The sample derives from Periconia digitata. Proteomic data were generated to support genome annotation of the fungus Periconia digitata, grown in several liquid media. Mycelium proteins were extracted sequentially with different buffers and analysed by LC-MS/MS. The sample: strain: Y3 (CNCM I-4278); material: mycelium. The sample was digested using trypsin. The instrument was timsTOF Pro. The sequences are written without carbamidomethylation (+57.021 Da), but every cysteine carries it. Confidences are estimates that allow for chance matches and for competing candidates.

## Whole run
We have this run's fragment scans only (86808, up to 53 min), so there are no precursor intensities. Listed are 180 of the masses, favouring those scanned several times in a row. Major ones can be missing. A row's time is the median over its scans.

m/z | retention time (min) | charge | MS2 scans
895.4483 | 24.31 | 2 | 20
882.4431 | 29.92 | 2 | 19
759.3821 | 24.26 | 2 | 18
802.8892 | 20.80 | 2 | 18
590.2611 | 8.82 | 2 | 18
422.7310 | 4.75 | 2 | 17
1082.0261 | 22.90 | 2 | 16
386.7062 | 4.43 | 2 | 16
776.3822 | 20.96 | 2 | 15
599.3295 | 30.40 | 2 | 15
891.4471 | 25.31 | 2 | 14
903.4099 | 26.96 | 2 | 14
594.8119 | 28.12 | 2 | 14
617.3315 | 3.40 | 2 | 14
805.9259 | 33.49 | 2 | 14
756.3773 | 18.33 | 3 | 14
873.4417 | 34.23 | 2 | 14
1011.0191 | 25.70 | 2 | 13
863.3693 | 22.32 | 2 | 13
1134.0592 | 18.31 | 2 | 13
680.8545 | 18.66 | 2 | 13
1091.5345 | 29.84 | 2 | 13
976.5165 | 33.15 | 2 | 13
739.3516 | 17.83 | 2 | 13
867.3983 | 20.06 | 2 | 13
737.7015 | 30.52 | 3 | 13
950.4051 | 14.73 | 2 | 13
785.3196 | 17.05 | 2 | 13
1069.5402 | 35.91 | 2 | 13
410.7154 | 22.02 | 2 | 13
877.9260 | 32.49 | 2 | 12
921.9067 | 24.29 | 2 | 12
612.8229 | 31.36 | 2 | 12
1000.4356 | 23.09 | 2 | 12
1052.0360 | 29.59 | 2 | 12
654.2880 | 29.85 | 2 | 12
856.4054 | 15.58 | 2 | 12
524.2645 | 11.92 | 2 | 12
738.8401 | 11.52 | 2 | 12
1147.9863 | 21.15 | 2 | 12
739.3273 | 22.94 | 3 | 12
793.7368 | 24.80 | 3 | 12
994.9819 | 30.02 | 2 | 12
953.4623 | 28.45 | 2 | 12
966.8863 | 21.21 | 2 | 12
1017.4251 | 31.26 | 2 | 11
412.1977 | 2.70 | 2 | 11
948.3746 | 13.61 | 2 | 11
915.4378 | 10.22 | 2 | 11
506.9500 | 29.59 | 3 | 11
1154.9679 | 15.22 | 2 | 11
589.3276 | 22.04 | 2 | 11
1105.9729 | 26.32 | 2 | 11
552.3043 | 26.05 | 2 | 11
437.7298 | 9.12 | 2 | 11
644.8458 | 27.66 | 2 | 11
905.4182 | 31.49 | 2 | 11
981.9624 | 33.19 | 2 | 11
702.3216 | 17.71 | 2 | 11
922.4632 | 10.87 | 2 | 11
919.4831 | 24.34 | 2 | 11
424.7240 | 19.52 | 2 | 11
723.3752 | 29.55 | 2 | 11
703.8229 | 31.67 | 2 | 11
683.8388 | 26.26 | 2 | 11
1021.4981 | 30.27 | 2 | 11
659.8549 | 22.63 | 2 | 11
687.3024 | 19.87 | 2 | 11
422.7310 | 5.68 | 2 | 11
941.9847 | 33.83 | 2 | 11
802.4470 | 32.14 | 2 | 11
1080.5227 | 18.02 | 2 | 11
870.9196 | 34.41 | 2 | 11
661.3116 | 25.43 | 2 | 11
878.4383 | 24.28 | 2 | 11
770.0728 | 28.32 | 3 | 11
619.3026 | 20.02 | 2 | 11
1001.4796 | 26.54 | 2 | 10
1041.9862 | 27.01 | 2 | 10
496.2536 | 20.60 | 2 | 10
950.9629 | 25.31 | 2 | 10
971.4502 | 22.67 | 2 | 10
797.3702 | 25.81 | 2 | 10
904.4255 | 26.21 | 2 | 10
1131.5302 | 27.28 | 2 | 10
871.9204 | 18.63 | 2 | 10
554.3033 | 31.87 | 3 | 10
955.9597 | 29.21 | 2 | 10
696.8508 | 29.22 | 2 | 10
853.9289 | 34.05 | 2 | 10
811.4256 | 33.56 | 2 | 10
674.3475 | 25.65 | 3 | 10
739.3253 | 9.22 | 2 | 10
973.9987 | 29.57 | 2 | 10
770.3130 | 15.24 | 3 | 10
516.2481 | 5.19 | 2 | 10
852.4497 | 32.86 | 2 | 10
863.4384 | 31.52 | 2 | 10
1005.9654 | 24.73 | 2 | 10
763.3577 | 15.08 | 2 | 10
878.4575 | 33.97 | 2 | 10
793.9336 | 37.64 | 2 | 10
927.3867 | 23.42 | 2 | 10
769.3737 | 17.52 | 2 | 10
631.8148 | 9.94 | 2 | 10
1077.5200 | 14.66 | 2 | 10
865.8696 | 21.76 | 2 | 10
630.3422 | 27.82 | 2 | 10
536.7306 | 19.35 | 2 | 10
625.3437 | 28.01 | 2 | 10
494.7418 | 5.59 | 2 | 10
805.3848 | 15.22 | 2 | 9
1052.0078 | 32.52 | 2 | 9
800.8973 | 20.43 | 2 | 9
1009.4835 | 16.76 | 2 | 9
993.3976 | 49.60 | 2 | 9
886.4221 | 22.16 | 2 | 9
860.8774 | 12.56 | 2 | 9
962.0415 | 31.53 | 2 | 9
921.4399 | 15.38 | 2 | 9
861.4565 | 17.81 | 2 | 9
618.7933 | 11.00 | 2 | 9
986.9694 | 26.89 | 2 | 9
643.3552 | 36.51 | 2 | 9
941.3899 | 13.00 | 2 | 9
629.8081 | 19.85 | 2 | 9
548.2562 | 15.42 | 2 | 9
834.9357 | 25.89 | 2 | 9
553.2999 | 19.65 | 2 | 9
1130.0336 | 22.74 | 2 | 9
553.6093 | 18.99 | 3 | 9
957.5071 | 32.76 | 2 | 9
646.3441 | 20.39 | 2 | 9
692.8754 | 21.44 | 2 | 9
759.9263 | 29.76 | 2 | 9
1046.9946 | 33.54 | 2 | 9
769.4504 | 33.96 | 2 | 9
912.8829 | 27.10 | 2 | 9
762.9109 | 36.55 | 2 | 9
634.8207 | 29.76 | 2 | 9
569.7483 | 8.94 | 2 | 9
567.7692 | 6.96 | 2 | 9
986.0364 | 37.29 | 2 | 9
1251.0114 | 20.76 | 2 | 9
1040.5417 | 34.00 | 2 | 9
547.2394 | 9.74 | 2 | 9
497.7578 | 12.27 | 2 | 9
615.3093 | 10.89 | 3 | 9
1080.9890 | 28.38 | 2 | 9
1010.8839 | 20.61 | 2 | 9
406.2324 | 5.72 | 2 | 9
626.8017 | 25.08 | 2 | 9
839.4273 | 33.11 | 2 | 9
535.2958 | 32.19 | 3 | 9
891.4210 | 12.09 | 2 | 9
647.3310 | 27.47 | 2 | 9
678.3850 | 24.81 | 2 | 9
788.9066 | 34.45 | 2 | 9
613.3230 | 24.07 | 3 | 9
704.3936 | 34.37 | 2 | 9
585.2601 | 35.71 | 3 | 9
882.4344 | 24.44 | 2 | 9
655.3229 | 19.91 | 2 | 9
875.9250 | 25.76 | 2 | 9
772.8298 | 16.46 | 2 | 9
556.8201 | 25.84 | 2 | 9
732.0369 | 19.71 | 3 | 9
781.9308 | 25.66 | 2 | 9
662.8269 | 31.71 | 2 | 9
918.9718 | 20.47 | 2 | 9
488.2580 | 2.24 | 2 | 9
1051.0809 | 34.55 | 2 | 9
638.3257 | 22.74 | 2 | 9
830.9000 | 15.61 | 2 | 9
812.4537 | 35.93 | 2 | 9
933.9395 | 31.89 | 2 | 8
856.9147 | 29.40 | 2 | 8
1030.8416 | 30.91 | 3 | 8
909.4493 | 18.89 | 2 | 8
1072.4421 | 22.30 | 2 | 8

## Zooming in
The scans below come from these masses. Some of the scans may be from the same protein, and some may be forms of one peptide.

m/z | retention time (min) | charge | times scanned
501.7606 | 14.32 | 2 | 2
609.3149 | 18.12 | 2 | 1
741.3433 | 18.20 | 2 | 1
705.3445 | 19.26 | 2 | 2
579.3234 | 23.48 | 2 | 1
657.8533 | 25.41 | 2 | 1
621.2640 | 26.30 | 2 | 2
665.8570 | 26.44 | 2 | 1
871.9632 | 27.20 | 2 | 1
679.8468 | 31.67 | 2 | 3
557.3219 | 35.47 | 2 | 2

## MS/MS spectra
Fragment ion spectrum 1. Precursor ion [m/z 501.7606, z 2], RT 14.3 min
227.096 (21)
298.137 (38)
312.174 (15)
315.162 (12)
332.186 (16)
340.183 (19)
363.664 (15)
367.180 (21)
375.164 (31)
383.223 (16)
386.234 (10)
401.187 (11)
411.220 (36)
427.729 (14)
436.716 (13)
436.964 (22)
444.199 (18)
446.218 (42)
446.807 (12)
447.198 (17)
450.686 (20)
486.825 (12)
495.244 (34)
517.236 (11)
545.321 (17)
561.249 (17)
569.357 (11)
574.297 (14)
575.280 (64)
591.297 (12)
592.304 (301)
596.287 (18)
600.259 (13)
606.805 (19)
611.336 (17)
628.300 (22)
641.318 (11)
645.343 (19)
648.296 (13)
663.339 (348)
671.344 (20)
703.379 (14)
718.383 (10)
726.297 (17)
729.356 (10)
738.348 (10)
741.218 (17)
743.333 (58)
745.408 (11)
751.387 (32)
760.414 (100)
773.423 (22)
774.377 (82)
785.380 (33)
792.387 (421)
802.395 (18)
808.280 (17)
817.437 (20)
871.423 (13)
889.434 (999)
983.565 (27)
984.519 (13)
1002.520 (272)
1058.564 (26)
Possible peptides:
#1 LPEAPYNAK: 0.99
From: Flavin-containing monooxygenase (PDIGIT_LOCUS897, A0A9W4U2Z8)
Explained peaks: 332.186 -> y3; 495.244 -> y4; 592.304 -> y5; 663.339 -> y6; 792.387 -> y7; 889.434 -> y8; 340.183 -> b3; 411.220 -> b4; 671.344 -> b6; 785.380 -> b7; 315.162 -> y3-NH3; 575.280 -> y5-NH3; 774.377 -> y7-H2O; 871.423 -> y8-H2O; 383.223 -> a4; 1002.520 -> precursor; 298.137 -> internal PEA; 375.164 -> internal PYN

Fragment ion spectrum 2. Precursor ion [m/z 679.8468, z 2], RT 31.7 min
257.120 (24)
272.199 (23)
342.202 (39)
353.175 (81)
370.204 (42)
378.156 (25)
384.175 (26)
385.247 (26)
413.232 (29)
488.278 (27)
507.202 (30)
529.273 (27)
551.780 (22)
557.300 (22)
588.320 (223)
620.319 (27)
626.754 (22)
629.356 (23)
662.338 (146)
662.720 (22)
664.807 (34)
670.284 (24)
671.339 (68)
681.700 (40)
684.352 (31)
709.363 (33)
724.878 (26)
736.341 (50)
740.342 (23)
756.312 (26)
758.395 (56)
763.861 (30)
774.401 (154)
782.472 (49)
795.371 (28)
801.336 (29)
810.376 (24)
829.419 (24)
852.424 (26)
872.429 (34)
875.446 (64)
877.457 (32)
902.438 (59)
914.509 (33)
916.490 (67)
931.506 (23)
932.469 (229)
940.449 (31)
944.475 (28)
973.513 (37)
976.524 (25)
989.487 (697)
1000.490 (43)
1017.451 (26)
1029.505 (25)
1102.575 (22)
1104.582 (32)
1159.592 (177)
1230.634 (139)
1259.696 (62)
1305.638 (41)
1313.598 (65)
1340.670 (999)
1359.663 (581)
Possible peptides:
#1 QAGIGGTWWINR: 0.99
From: Flavin-containing monooxygenase (PDIGIT_LOCUS897, A0A9W4U2Z8)
Explained peaks: 588.320 -> y4; 774.401 -> y5; 875.446 -> y6; 932.469 -> y7; 989.487 -> y8; 1102.575 -> y9; 551.780 -> y9++; 1159.592 -> y10; 1230.634 -> y11; 257.120 -> b3; 370.204 -> b4; 353.175 -> b4-NH3; 671.339 -> precursor-NH3++

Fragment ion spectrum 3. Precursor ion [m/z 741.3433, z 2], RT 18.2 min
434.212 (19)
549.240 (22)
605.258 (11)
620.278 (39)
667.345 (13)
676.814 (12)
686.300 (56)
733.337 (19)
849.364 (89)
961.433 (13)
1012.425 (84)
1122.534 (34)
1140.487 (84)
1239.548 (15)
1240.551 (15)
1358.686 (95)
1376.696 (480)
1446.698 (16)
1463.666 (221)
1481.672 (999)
Possible peptides:
#1 EIVQYYHDVCR: 0.99
From: Flavin-containing monooxygenase (PDIGIT_LOCUS897, A0A9W4U2Z8)
Explained peaks: 434.212 -> y3; 549.240 -> y4; 686.300 -> y5; 849.364 -> y6; 1012.425 -> y7; 1140.487 -> y8; 1239.548 -> y9; 620.278 -> y9++; 676.814 -> y10++; 1481.672 -> precursor; 1240.551 -> y9 13C

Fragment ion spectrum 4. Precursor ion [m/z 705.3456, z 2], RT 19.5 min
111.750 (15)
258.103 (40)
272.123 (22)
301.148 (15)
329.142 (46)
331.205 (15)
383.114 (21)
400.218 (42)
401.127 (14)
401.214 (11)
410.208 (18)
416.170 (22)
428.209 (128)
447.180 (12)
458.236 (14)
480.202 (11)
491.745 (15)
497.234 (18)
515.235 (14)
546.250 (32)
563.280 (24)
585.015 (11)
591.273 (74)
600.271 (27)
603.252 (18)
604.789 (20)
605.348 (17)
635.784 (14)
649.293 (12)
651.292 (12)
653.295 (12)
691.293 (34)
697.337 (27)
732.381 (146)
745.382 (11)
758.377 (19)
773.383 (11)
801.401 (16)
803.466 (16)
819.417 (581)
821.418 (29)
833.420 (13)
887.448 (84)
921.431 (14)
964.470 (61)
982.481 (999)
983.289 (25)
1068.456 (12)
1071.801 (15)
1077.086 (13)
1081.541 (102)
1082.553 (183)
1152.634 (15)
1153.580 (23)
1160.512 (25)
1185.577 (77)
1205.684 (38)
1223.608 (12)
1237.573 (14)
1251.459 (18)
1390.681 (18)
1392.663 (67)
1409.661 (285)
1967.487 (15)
Possible peptides:
#1 GEAAVYSETEVVR: 0.90
From: Flavin-containing monooxygenase (PDIGIT_LOCUS897, A0A9W4U2Z8)
Explained peaks: 732.381 -> y6; 819.417 -> y7; 410.208 -> y7++; 982.481 -> y8; 491.745 -> y8++; 1081.541 -> y9; 1223.608 -> y11; 258.103 -> b3; 329.142 -> b4; 428.209 -> b5; 591.273 -> b6; 801.401 -> y7-H2O; 401.214 -> y7-H2O++; 964.470 -> y8-H2O; 301.148 -> a4; 400.218 -> a5; 563.280 -> a6; 272.123 -> internal EAA

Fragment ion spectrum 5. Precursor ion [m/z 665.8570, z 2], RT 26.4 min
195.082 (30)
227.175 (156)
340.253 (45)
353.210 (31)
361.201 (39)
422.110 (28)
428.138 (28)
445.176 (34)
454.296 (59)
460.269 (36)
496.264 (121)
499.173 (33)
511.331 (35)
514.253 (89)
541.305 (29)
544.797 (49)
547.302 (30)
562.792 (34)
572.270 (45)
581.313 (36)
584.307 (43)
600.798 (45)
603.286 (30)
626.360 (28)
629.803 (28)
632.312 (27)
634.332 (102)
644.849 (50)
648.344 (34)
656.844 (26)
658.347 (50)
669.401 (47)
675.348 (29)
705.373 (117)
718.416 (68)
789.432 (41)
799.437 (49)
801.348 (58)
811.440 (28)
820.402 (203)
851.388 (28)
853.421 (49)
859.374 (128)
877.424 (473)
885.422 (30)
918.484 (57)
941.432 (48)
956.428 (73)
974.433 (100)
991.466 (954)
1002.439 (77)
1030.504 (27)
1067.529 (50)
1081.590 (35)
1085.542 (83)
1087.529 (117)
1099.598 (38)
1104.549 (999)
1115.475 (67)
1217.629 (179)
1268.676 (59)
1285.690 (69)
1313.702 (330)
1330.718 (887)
Possible peptides:
#1 LLLNGDASSVDVK: 0.99
From: Flavin-containing monooxygenase (PDIGIT_LOCUS897, A0A9W4U2Z8)
Explained peaks: 361.201 -> y3; 460.269 -> y4; 547.302 -> y5; 634.332 -> y6; 705.373 -> y7; 820.402 -> y8; 877.424 -> y9; 991.466 -> y10; 1104.549 -> y11; 1217.629 -> y12; 227.175 -> b2; 340.253 -> b3; 454.296 -> b4; 511.331 -> b5; 626.360 -> b6; 1085.542 -> b11; 974.433 -> y10-NH3; 1087.529 -> y11-NH3; 600.798 -> y12-NH3++; 853.421 -> b9-H2O; 1067.529 -> b11-H2O; 656.844 -> precursor-H2O++; 1330.718 -> precursor

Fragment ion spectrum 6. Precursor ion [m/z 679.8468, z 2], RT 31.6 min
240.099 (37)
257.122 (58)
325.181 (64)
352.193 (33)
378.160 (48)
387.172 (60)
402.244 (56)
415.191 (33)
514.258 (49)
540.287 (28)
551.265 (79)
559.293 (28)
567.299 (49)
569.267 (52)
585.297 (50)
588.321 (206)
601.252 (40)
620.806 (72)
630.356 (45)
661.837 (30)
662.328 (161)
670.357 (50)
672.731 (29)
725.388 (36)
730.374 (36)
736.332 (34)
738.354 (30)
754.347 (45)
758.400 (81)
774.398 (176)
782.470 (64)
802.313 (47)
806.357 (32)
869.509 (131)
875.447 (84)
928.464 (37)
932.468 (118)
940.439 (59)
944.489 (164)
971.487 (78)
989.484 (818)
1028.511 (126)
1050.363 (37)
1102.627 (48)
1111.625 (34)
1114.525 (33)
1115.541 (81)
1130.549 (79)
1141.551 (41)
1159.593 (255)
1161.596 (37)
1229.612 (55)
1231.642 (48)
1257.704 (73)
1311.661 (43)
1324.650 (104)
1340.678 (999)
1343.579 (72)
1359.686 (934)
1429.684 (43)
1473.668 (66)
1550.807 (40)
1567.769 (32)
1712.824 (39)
The same precursor as scan 2 and at about the same time. Shared peaks include that scan's b3, y4, y5, y6, y7, y8 and y10.
Possible peptides:
#1 QAGIGGTWWINR: 0.99
From: Flavin-containing monooxygenase (PDIGIT_LOCUS897, A0A9W4U2Z8)
Explained peaks: 402.244 -> y3; 588.321 -> y4; 774.398 -> y5; 875.447 -> y6; 932.468 -> y7; 989.484 -> y8; 1159.593 -> y10; 257.122 -> b3; 585.297 -> b7; 971.487 -> y8-H2O; 240.099 -> b3-NH3; 352.193 -> b4-H2O; 754.347 -> b8-NH3

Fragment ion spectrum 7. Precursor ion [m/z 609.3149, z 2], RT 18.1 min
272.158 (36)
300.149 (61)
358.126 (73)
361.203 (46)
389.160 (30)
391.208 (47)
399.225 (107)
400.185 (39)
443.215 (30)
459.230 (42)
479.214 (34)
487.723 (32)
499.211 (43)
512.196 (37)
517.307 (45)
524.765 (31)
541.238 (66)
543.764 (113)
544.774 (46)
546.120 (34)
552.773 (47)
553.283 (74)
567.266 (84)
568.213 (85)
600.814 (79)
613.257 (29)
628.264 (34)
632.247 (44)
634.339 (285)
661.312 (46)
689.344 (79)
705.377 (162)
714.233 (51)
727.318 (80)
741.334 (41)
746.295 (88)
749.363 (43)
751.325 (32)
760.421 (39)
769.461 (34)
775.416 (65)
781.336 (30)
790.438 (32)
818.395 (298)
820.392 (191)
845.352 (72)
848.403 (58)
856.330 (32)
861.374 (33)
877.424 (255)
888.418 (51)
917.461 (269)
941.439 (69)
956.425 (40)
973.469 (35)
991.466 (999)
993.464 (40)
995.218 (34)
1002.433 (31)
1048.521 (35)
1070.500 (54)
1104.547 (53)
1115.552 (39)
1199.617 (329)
Relative to scan 5, this peptide measures about 113.08 Da lighter. Shared peaks include scan 5's y3, y6, y7, y8, y9, y10 and y11.
Possible peptides:
#1 LLNGDASSVDVK: 0.99
From: Flavin-containing monooxygenase (PDIGIT_LOCUS897, A0A9W4U2Z8)
Explained peaks: 361.203 -> y3; 634.339 -> y6; 705.377 -> y7; 820.392 -> y8; 877.424 -> y9; 991.466 -> y10; 1104.547 -> y11; 552.773 -> y11++; 973.469 -> y10-H2O; 487.723 -> y10-NH3++; 567.266 -> b6-NH3; 741.334 -> b8-NH3; 600.814 -> precursor-NH3++

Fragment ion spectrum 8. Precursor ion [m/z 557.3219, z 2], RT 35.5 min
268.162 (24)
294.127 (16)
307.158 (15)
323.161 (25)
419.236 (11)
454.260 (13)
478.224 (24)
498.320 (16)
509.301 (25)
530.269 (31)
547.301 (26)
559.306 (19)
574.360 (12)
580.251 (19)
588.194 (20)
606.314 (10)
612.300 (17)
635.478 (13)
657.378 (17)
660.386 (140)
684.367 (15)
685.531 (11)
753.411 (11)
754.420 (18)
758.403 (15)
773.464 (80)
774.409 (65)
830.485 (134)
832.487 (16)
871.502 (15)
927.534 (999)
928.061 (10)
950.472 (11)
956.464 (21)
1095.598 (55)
Possible peptides:
#1 SVPGLLQLMR: 0.99
From: Flavin-containing monooxygenase (PDIGIT_LOCUS897, A0A9W4U2Z8)
Explained peaks: 419.236 -> y3; 547.301 -> y4; 660.386 -> y5; 773.464 -> y6; 830.485 -> y7; 927.534 -> y8; 454.260 -> b5; 530.269 -> y4-NH3; 268.162 -> internal PGL; 509.301 -> internal PGLLQ

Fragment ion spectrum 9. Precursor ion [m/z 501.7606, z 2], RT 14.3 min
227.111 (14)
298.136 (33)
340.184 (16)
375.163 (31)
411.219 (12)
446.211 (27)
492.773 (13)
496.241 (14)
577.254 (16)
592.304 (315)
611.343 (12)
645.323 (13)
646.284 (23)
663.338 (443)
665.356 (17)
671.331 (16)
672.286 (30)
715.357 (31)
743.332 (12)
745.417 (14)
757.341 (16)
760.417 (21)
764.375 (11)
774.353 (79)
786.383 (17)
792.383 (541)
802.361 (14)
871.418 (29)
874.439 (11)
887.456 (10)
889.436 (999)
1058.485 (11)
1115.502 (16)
The same precursor as scan 1 and at about the same time. The peaks in common include scan 1's b3, b4, b6, y5, y6, y7 and y8.
Possible peptides:
#1 LPEAPYNAK: 0.99
From: Flavin-containing monooxygenase (PDIGIT_LOCUS897, A0A9W4U2Z8)
Explained peaks: 592.304 -> y5; 663.338 -> y6; 792.383 -> y7; 889.436 -> y8; 340.184 -> b3; 411.219 -> b4; 671.331 -> b6; 871.418 -> y8-H2O; 298.136 -> internal PEA; 375.163 -> internal PYN

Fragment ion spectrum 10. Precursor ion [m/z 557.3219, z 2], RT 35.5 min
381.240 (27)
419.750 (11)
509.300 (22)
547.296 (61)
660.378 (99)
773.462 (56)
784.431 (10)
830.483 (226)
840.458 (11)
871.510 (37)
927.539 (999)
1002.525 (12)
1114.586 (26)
Same precursor as scan 8 and at about the same time. Shared peaks include that scan's y4, y5, y6, y7 and y8.
Possible peptides:
#1 SVPGLLQLMR: 0.99
From: Flavin-containing monooxygenase (PDIGIT_LOCUS897, A0A9W4U2Z8)
Explained peaks: 547.296 -> y4; 660.378 -> y5; 773.462 -> y6; 830.483 -> y7; 927.539 -> y8; 509.300 -> internal PGLLQ

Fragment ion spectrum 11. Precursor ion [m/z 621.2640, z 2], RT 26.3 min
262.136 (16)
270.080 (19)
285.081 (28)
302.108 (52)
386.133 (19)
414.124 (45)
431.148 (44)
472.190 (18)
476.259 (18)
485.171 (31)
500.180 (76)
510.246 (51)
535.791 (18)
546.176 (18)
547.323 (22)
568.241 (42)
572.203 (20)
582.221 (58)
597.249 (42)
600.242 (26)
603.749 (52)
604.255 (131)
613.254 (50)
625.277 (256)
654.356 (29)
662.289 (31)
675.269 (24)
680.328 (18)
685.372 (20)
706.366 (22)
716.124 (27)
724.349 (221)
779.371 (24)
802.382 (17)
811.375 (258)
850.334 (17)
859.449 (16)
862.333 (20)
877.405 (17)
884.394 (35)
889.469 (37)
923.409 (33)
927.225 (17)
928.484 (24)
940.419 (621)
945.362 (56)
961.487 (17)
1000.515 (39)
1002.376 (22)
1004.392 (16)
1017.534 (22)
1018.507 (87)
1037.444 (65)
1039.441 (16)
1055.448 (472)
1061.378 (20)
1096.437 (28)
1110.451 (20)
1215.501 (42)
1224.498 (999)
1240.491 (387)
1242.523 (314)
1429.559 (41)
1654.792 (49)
Possible peptides:
#1 WDESVDFTDK: 0.99
From: Flavin-containing monooxygenase (PDIGIT_LOCUS897, A0A9W4U2Z8)
Explained peaks: 262.136 -> y2; 510.246 -> y4; 625.277 -> y5; 724.349 -> y6; 811.375 -> y7; 940.419 -> y8; 1055.448 -> y9; 302.108 -> b2; 431.148 -> b3; 923.409 -> y8-NH3; 1037.444 -> y9-H2O; 500.180 -> b4-H2O

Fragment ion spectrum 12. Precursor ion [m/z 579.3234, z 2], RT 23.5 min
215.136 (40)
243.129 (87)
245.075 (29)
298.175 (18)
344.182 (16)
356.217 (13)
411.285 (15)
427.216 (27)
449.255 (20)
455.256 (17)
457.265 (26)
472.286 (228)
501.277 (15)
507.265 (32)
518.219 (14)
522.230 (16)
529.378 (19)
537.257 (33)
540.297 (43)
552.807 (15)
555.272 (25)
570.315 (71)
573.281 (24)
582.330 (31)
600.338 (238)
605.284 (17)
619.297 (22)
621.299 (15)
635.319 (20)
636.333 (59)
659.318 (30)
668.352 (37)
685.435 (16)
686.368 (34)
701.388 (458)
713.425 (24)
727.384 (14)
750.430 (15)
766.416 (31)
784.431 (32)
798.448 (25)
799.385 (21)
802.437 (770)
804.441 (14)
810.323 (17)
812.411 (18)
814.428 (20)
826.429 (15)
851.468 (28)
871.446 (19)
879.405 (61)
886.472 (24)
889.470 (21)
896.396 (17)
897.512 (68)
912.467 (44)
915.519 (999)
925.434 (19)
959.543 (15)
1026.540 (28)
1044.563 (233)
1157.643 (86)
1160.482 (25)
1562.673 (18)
Possible peptides:
#1 IELTTQPLSR: 0.99
From: Flavin-containing monooxygenase (PDIGIT_LOCUS897, A0A9W4U2Z8)
Explained peaks: 472.286 -> y4; 600.338 -> y5; 701.388 -> y6; 802.437 -> y7; 915.519 -> y8; 1044.563 -> y9; 243.129 -> b2; 356.217 -> b3; 457.265 -> b4; 686.368 -> b6; 455.256 -> y4-NH3; 582.330 -> y5-H2O; 784.431 -> y7-H2O; 897.512 -> y8-H2O; 449.255 -> y8-H2O++; 1026.540 -> y9-H2O; 540.297 -> b5-H2O; 668.352 -> b6-H2O; 215.136 -> a2; 570.315 -> precursor-H2O++; 1157.643 -> precursor; 298.175 -> internal PLS; 344.182 -> internal ELT

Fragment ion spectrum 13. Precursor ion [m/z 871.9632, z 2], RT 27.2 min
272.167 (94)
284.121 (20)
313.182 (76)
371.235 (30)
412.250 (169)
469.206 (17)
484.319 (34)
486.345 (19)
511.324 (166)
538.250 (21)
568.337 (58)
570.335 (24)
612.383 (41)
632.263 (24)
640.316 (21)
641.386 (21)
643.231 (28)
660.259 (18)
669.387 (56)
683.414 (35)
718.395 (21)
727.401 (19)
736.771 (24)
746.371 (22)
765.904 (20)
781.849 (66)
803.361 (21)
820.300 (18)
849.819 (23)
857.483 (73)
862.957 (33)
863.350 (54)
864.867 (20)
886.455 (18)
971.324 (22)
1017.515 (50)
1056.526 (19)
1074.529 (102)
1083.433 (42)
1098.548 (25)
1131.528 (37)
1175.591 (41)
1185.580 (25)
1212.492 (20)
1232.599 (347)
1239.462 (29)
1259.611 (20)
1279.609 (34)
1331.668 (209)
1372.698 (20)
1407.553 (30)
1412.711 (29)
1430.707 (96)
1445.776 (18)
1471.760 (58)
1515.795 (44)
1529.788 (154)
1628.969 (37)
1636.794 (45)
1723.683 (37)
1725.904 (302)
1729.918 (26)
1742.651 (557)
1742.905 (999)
Possible peptides:
#1 NVVVVGTGCSSAQLVPR: 0.99
From: Flavin-containing monooxygenase (PDIGIT_LOCUS897, A0A9W4U2Z8)
Explained peaks: 272.167 -> y2; 371.235 -> y3; 484.319 -> y4; 612.383 -> y5; 683.414 -> y6; 857.483 -> y8; 1017.515 -> y9; 1074.529 -> y10; 1175.591 -> y11; 1232.599 -> y12; 1331.668 -> y13; 1430.707 -> y14; 1529.788 -> y15; 313.182 -> b3; 412.250 -> b4; 511.324 -> b5; 568.337 -> b6; 669.387 -> b7; 886.455 -> b9; 1131.528 -> b12; 1259.611 -> b13; 1372.698 -> b14; 1471.760 -> b15; 1056.526 -> y10-H2O; 1412.711 -> y14-H2O; 862.957 -> precursor-H2O++; 1742.905 -> precursor

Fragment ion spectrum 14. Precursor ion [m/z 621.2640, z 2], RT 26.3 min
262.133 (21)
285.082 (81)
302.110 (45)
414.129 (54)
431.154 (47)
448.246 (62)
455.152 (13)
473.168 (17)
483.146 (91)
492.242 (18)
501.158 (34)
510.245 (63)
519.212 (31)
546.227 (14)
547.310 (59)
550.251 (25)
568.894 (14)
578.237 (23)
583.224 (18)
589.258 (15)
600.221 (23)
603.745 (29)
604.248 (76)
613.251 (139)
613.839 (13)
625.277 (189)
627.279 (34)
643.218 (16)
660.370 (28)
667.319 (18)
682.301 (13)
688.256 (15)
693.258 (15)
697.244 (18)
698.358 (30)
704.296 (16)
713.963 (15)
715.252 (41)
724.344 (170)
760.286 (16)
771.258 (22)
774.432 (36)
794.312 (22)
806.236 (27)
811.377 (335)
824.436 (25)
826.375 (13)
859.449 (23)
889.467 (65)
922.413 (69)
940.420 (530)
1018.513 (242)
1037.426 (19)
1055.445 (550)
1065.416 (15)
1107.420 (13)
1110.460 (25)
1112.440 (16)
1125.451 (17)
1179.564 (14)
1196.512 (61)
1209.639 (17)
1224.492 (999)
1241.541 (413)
Same precursor as scan 11 and at about the same time. Shared peaks include scan 11's b2, b3, y5, y6, y7, y8 and y9.
Possible peptides:
#1 WDESVDFTDK: 0.99
From: Flavin-containing monooxygenase (PDIGIT_LOCUS897, A0A9W4U2Z8)
Explained peaks: 625.277 -> y5; 724.344 -> y6; 811.377 -> y7; 940.420 -> y8; 1055.445 -> y9; 302.110 -> b2; 431.154 -> b3; 492.242 -> y4-H2O; 922.413 -> y8-H2O; 1037.426 -> y9-H2O

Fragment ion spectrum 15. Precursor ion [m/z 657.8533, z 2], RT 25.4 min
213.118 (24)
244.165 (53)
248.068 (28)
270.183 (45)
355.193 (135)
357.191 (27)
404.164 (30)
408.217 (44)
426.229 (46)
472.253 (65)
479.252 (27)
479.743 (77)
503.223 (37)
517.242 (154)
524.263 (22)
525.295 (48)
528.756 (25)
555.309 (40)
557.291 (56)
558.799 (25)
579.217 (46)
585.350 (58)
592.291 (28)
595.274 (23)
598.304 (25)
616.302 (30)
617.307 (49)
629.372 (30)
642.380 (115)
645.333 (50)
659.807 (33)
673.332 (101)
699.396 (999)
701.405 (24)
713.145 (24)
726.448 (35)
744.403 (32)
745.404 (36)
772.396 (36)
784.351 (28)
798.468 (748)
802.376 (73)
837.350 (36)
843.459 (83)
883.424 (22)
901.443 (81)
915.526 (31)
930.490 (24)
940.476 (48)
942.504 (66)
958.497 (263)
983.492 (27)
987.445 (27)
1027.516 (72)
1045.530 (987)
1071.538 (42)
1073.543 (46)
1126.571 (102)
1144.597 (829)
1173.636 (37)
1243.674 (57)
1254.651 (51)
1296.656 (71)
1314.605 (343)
Possible peptides:
#1 AVVSCVGGLVEPK: 0.99
From: Flavin-containing monooxygenase (PDIGIT_LOCUS897, A0A9W4U2Z8)
Explained peaks: 244.165 -> y2; 642.380 -> y6; 699.396 -> y7; 798.468 -> y8; 958.497 -> y9; 1045.530 -> y10; 1144.597 -> y11; 1243.674 -> y12; 270.183 -> b3; 517.242 -> b5; 616.302 -> b6; 673.332 -> b7; 942.504 -> b10; 1071.538 -> b11; 355.193 -> y3-H2O; 1027.516 -> y10-H2O; 598.304 -> b6-H2O; 645.333 -> a7; 248.068 -> internal SC

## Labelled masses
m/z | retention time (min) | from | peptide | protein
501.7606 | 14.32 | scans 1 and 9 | LPEAPYNAK | Flavin-containing monooxygenase (A0A9W4U2Z8)
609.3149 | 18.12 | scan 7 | LLNGDASSVDVK | Flavin-containing monooxygenase (A0A9W4U2Z8)
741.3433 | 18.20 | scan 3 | EIVQYYHDVCR | Flavin-containing monooxygenase (A0A9W4U2Z8)
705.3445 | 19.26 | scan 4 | GEAAVYSETEVVR | Flavin-containing monooxygenase (A0A9W4U2Z8)
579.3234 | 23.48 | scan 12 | IELTTQPLSR | Flavin-containing monooxygenase (A0A9W4U2Z8)
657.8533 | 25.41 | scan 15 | AVVSCVGGLVEPK | Flavin-containing monooxygenase (A0A9W4U2Z8)
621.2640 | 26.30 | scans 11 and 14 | WDESVDFTDK | Flavin-containing monooxygenase (A0A9W4U2Z8)
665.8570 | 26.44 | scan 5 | LLLNGDASSVDVK | Flavin-containing monooxygenase (A0A9W4U2Z8)
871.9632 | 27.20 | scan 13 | NVVVVGTGCSSAQLVPR | Flavin-containing monooxygenase (A0A9W4U2Z8)
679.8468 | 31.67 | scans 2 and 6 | QAGIGGTWWINR | Flavin-containing monooxygenase (A0A9W4U2Z8)
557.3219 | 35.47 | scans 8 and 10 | SVPGLLQLMR | Flavin-containing monooxygenase (A0A9W4U2Z8)

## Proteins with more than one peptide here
- Scans 1, 2, 3, 4, 5, 6, 7, 8, 9, 10, 11, 12, 13, 14 and 15: 11 peptides of Flavin-containing monooxygenase (PDIGIT_LOCUS897, A0A9W4U2Z8). These scans cover residues 52-63, 95-105, 158-170, 173-185, 207-242, 277-286, 360-369 and 482-494 of its 629 residues.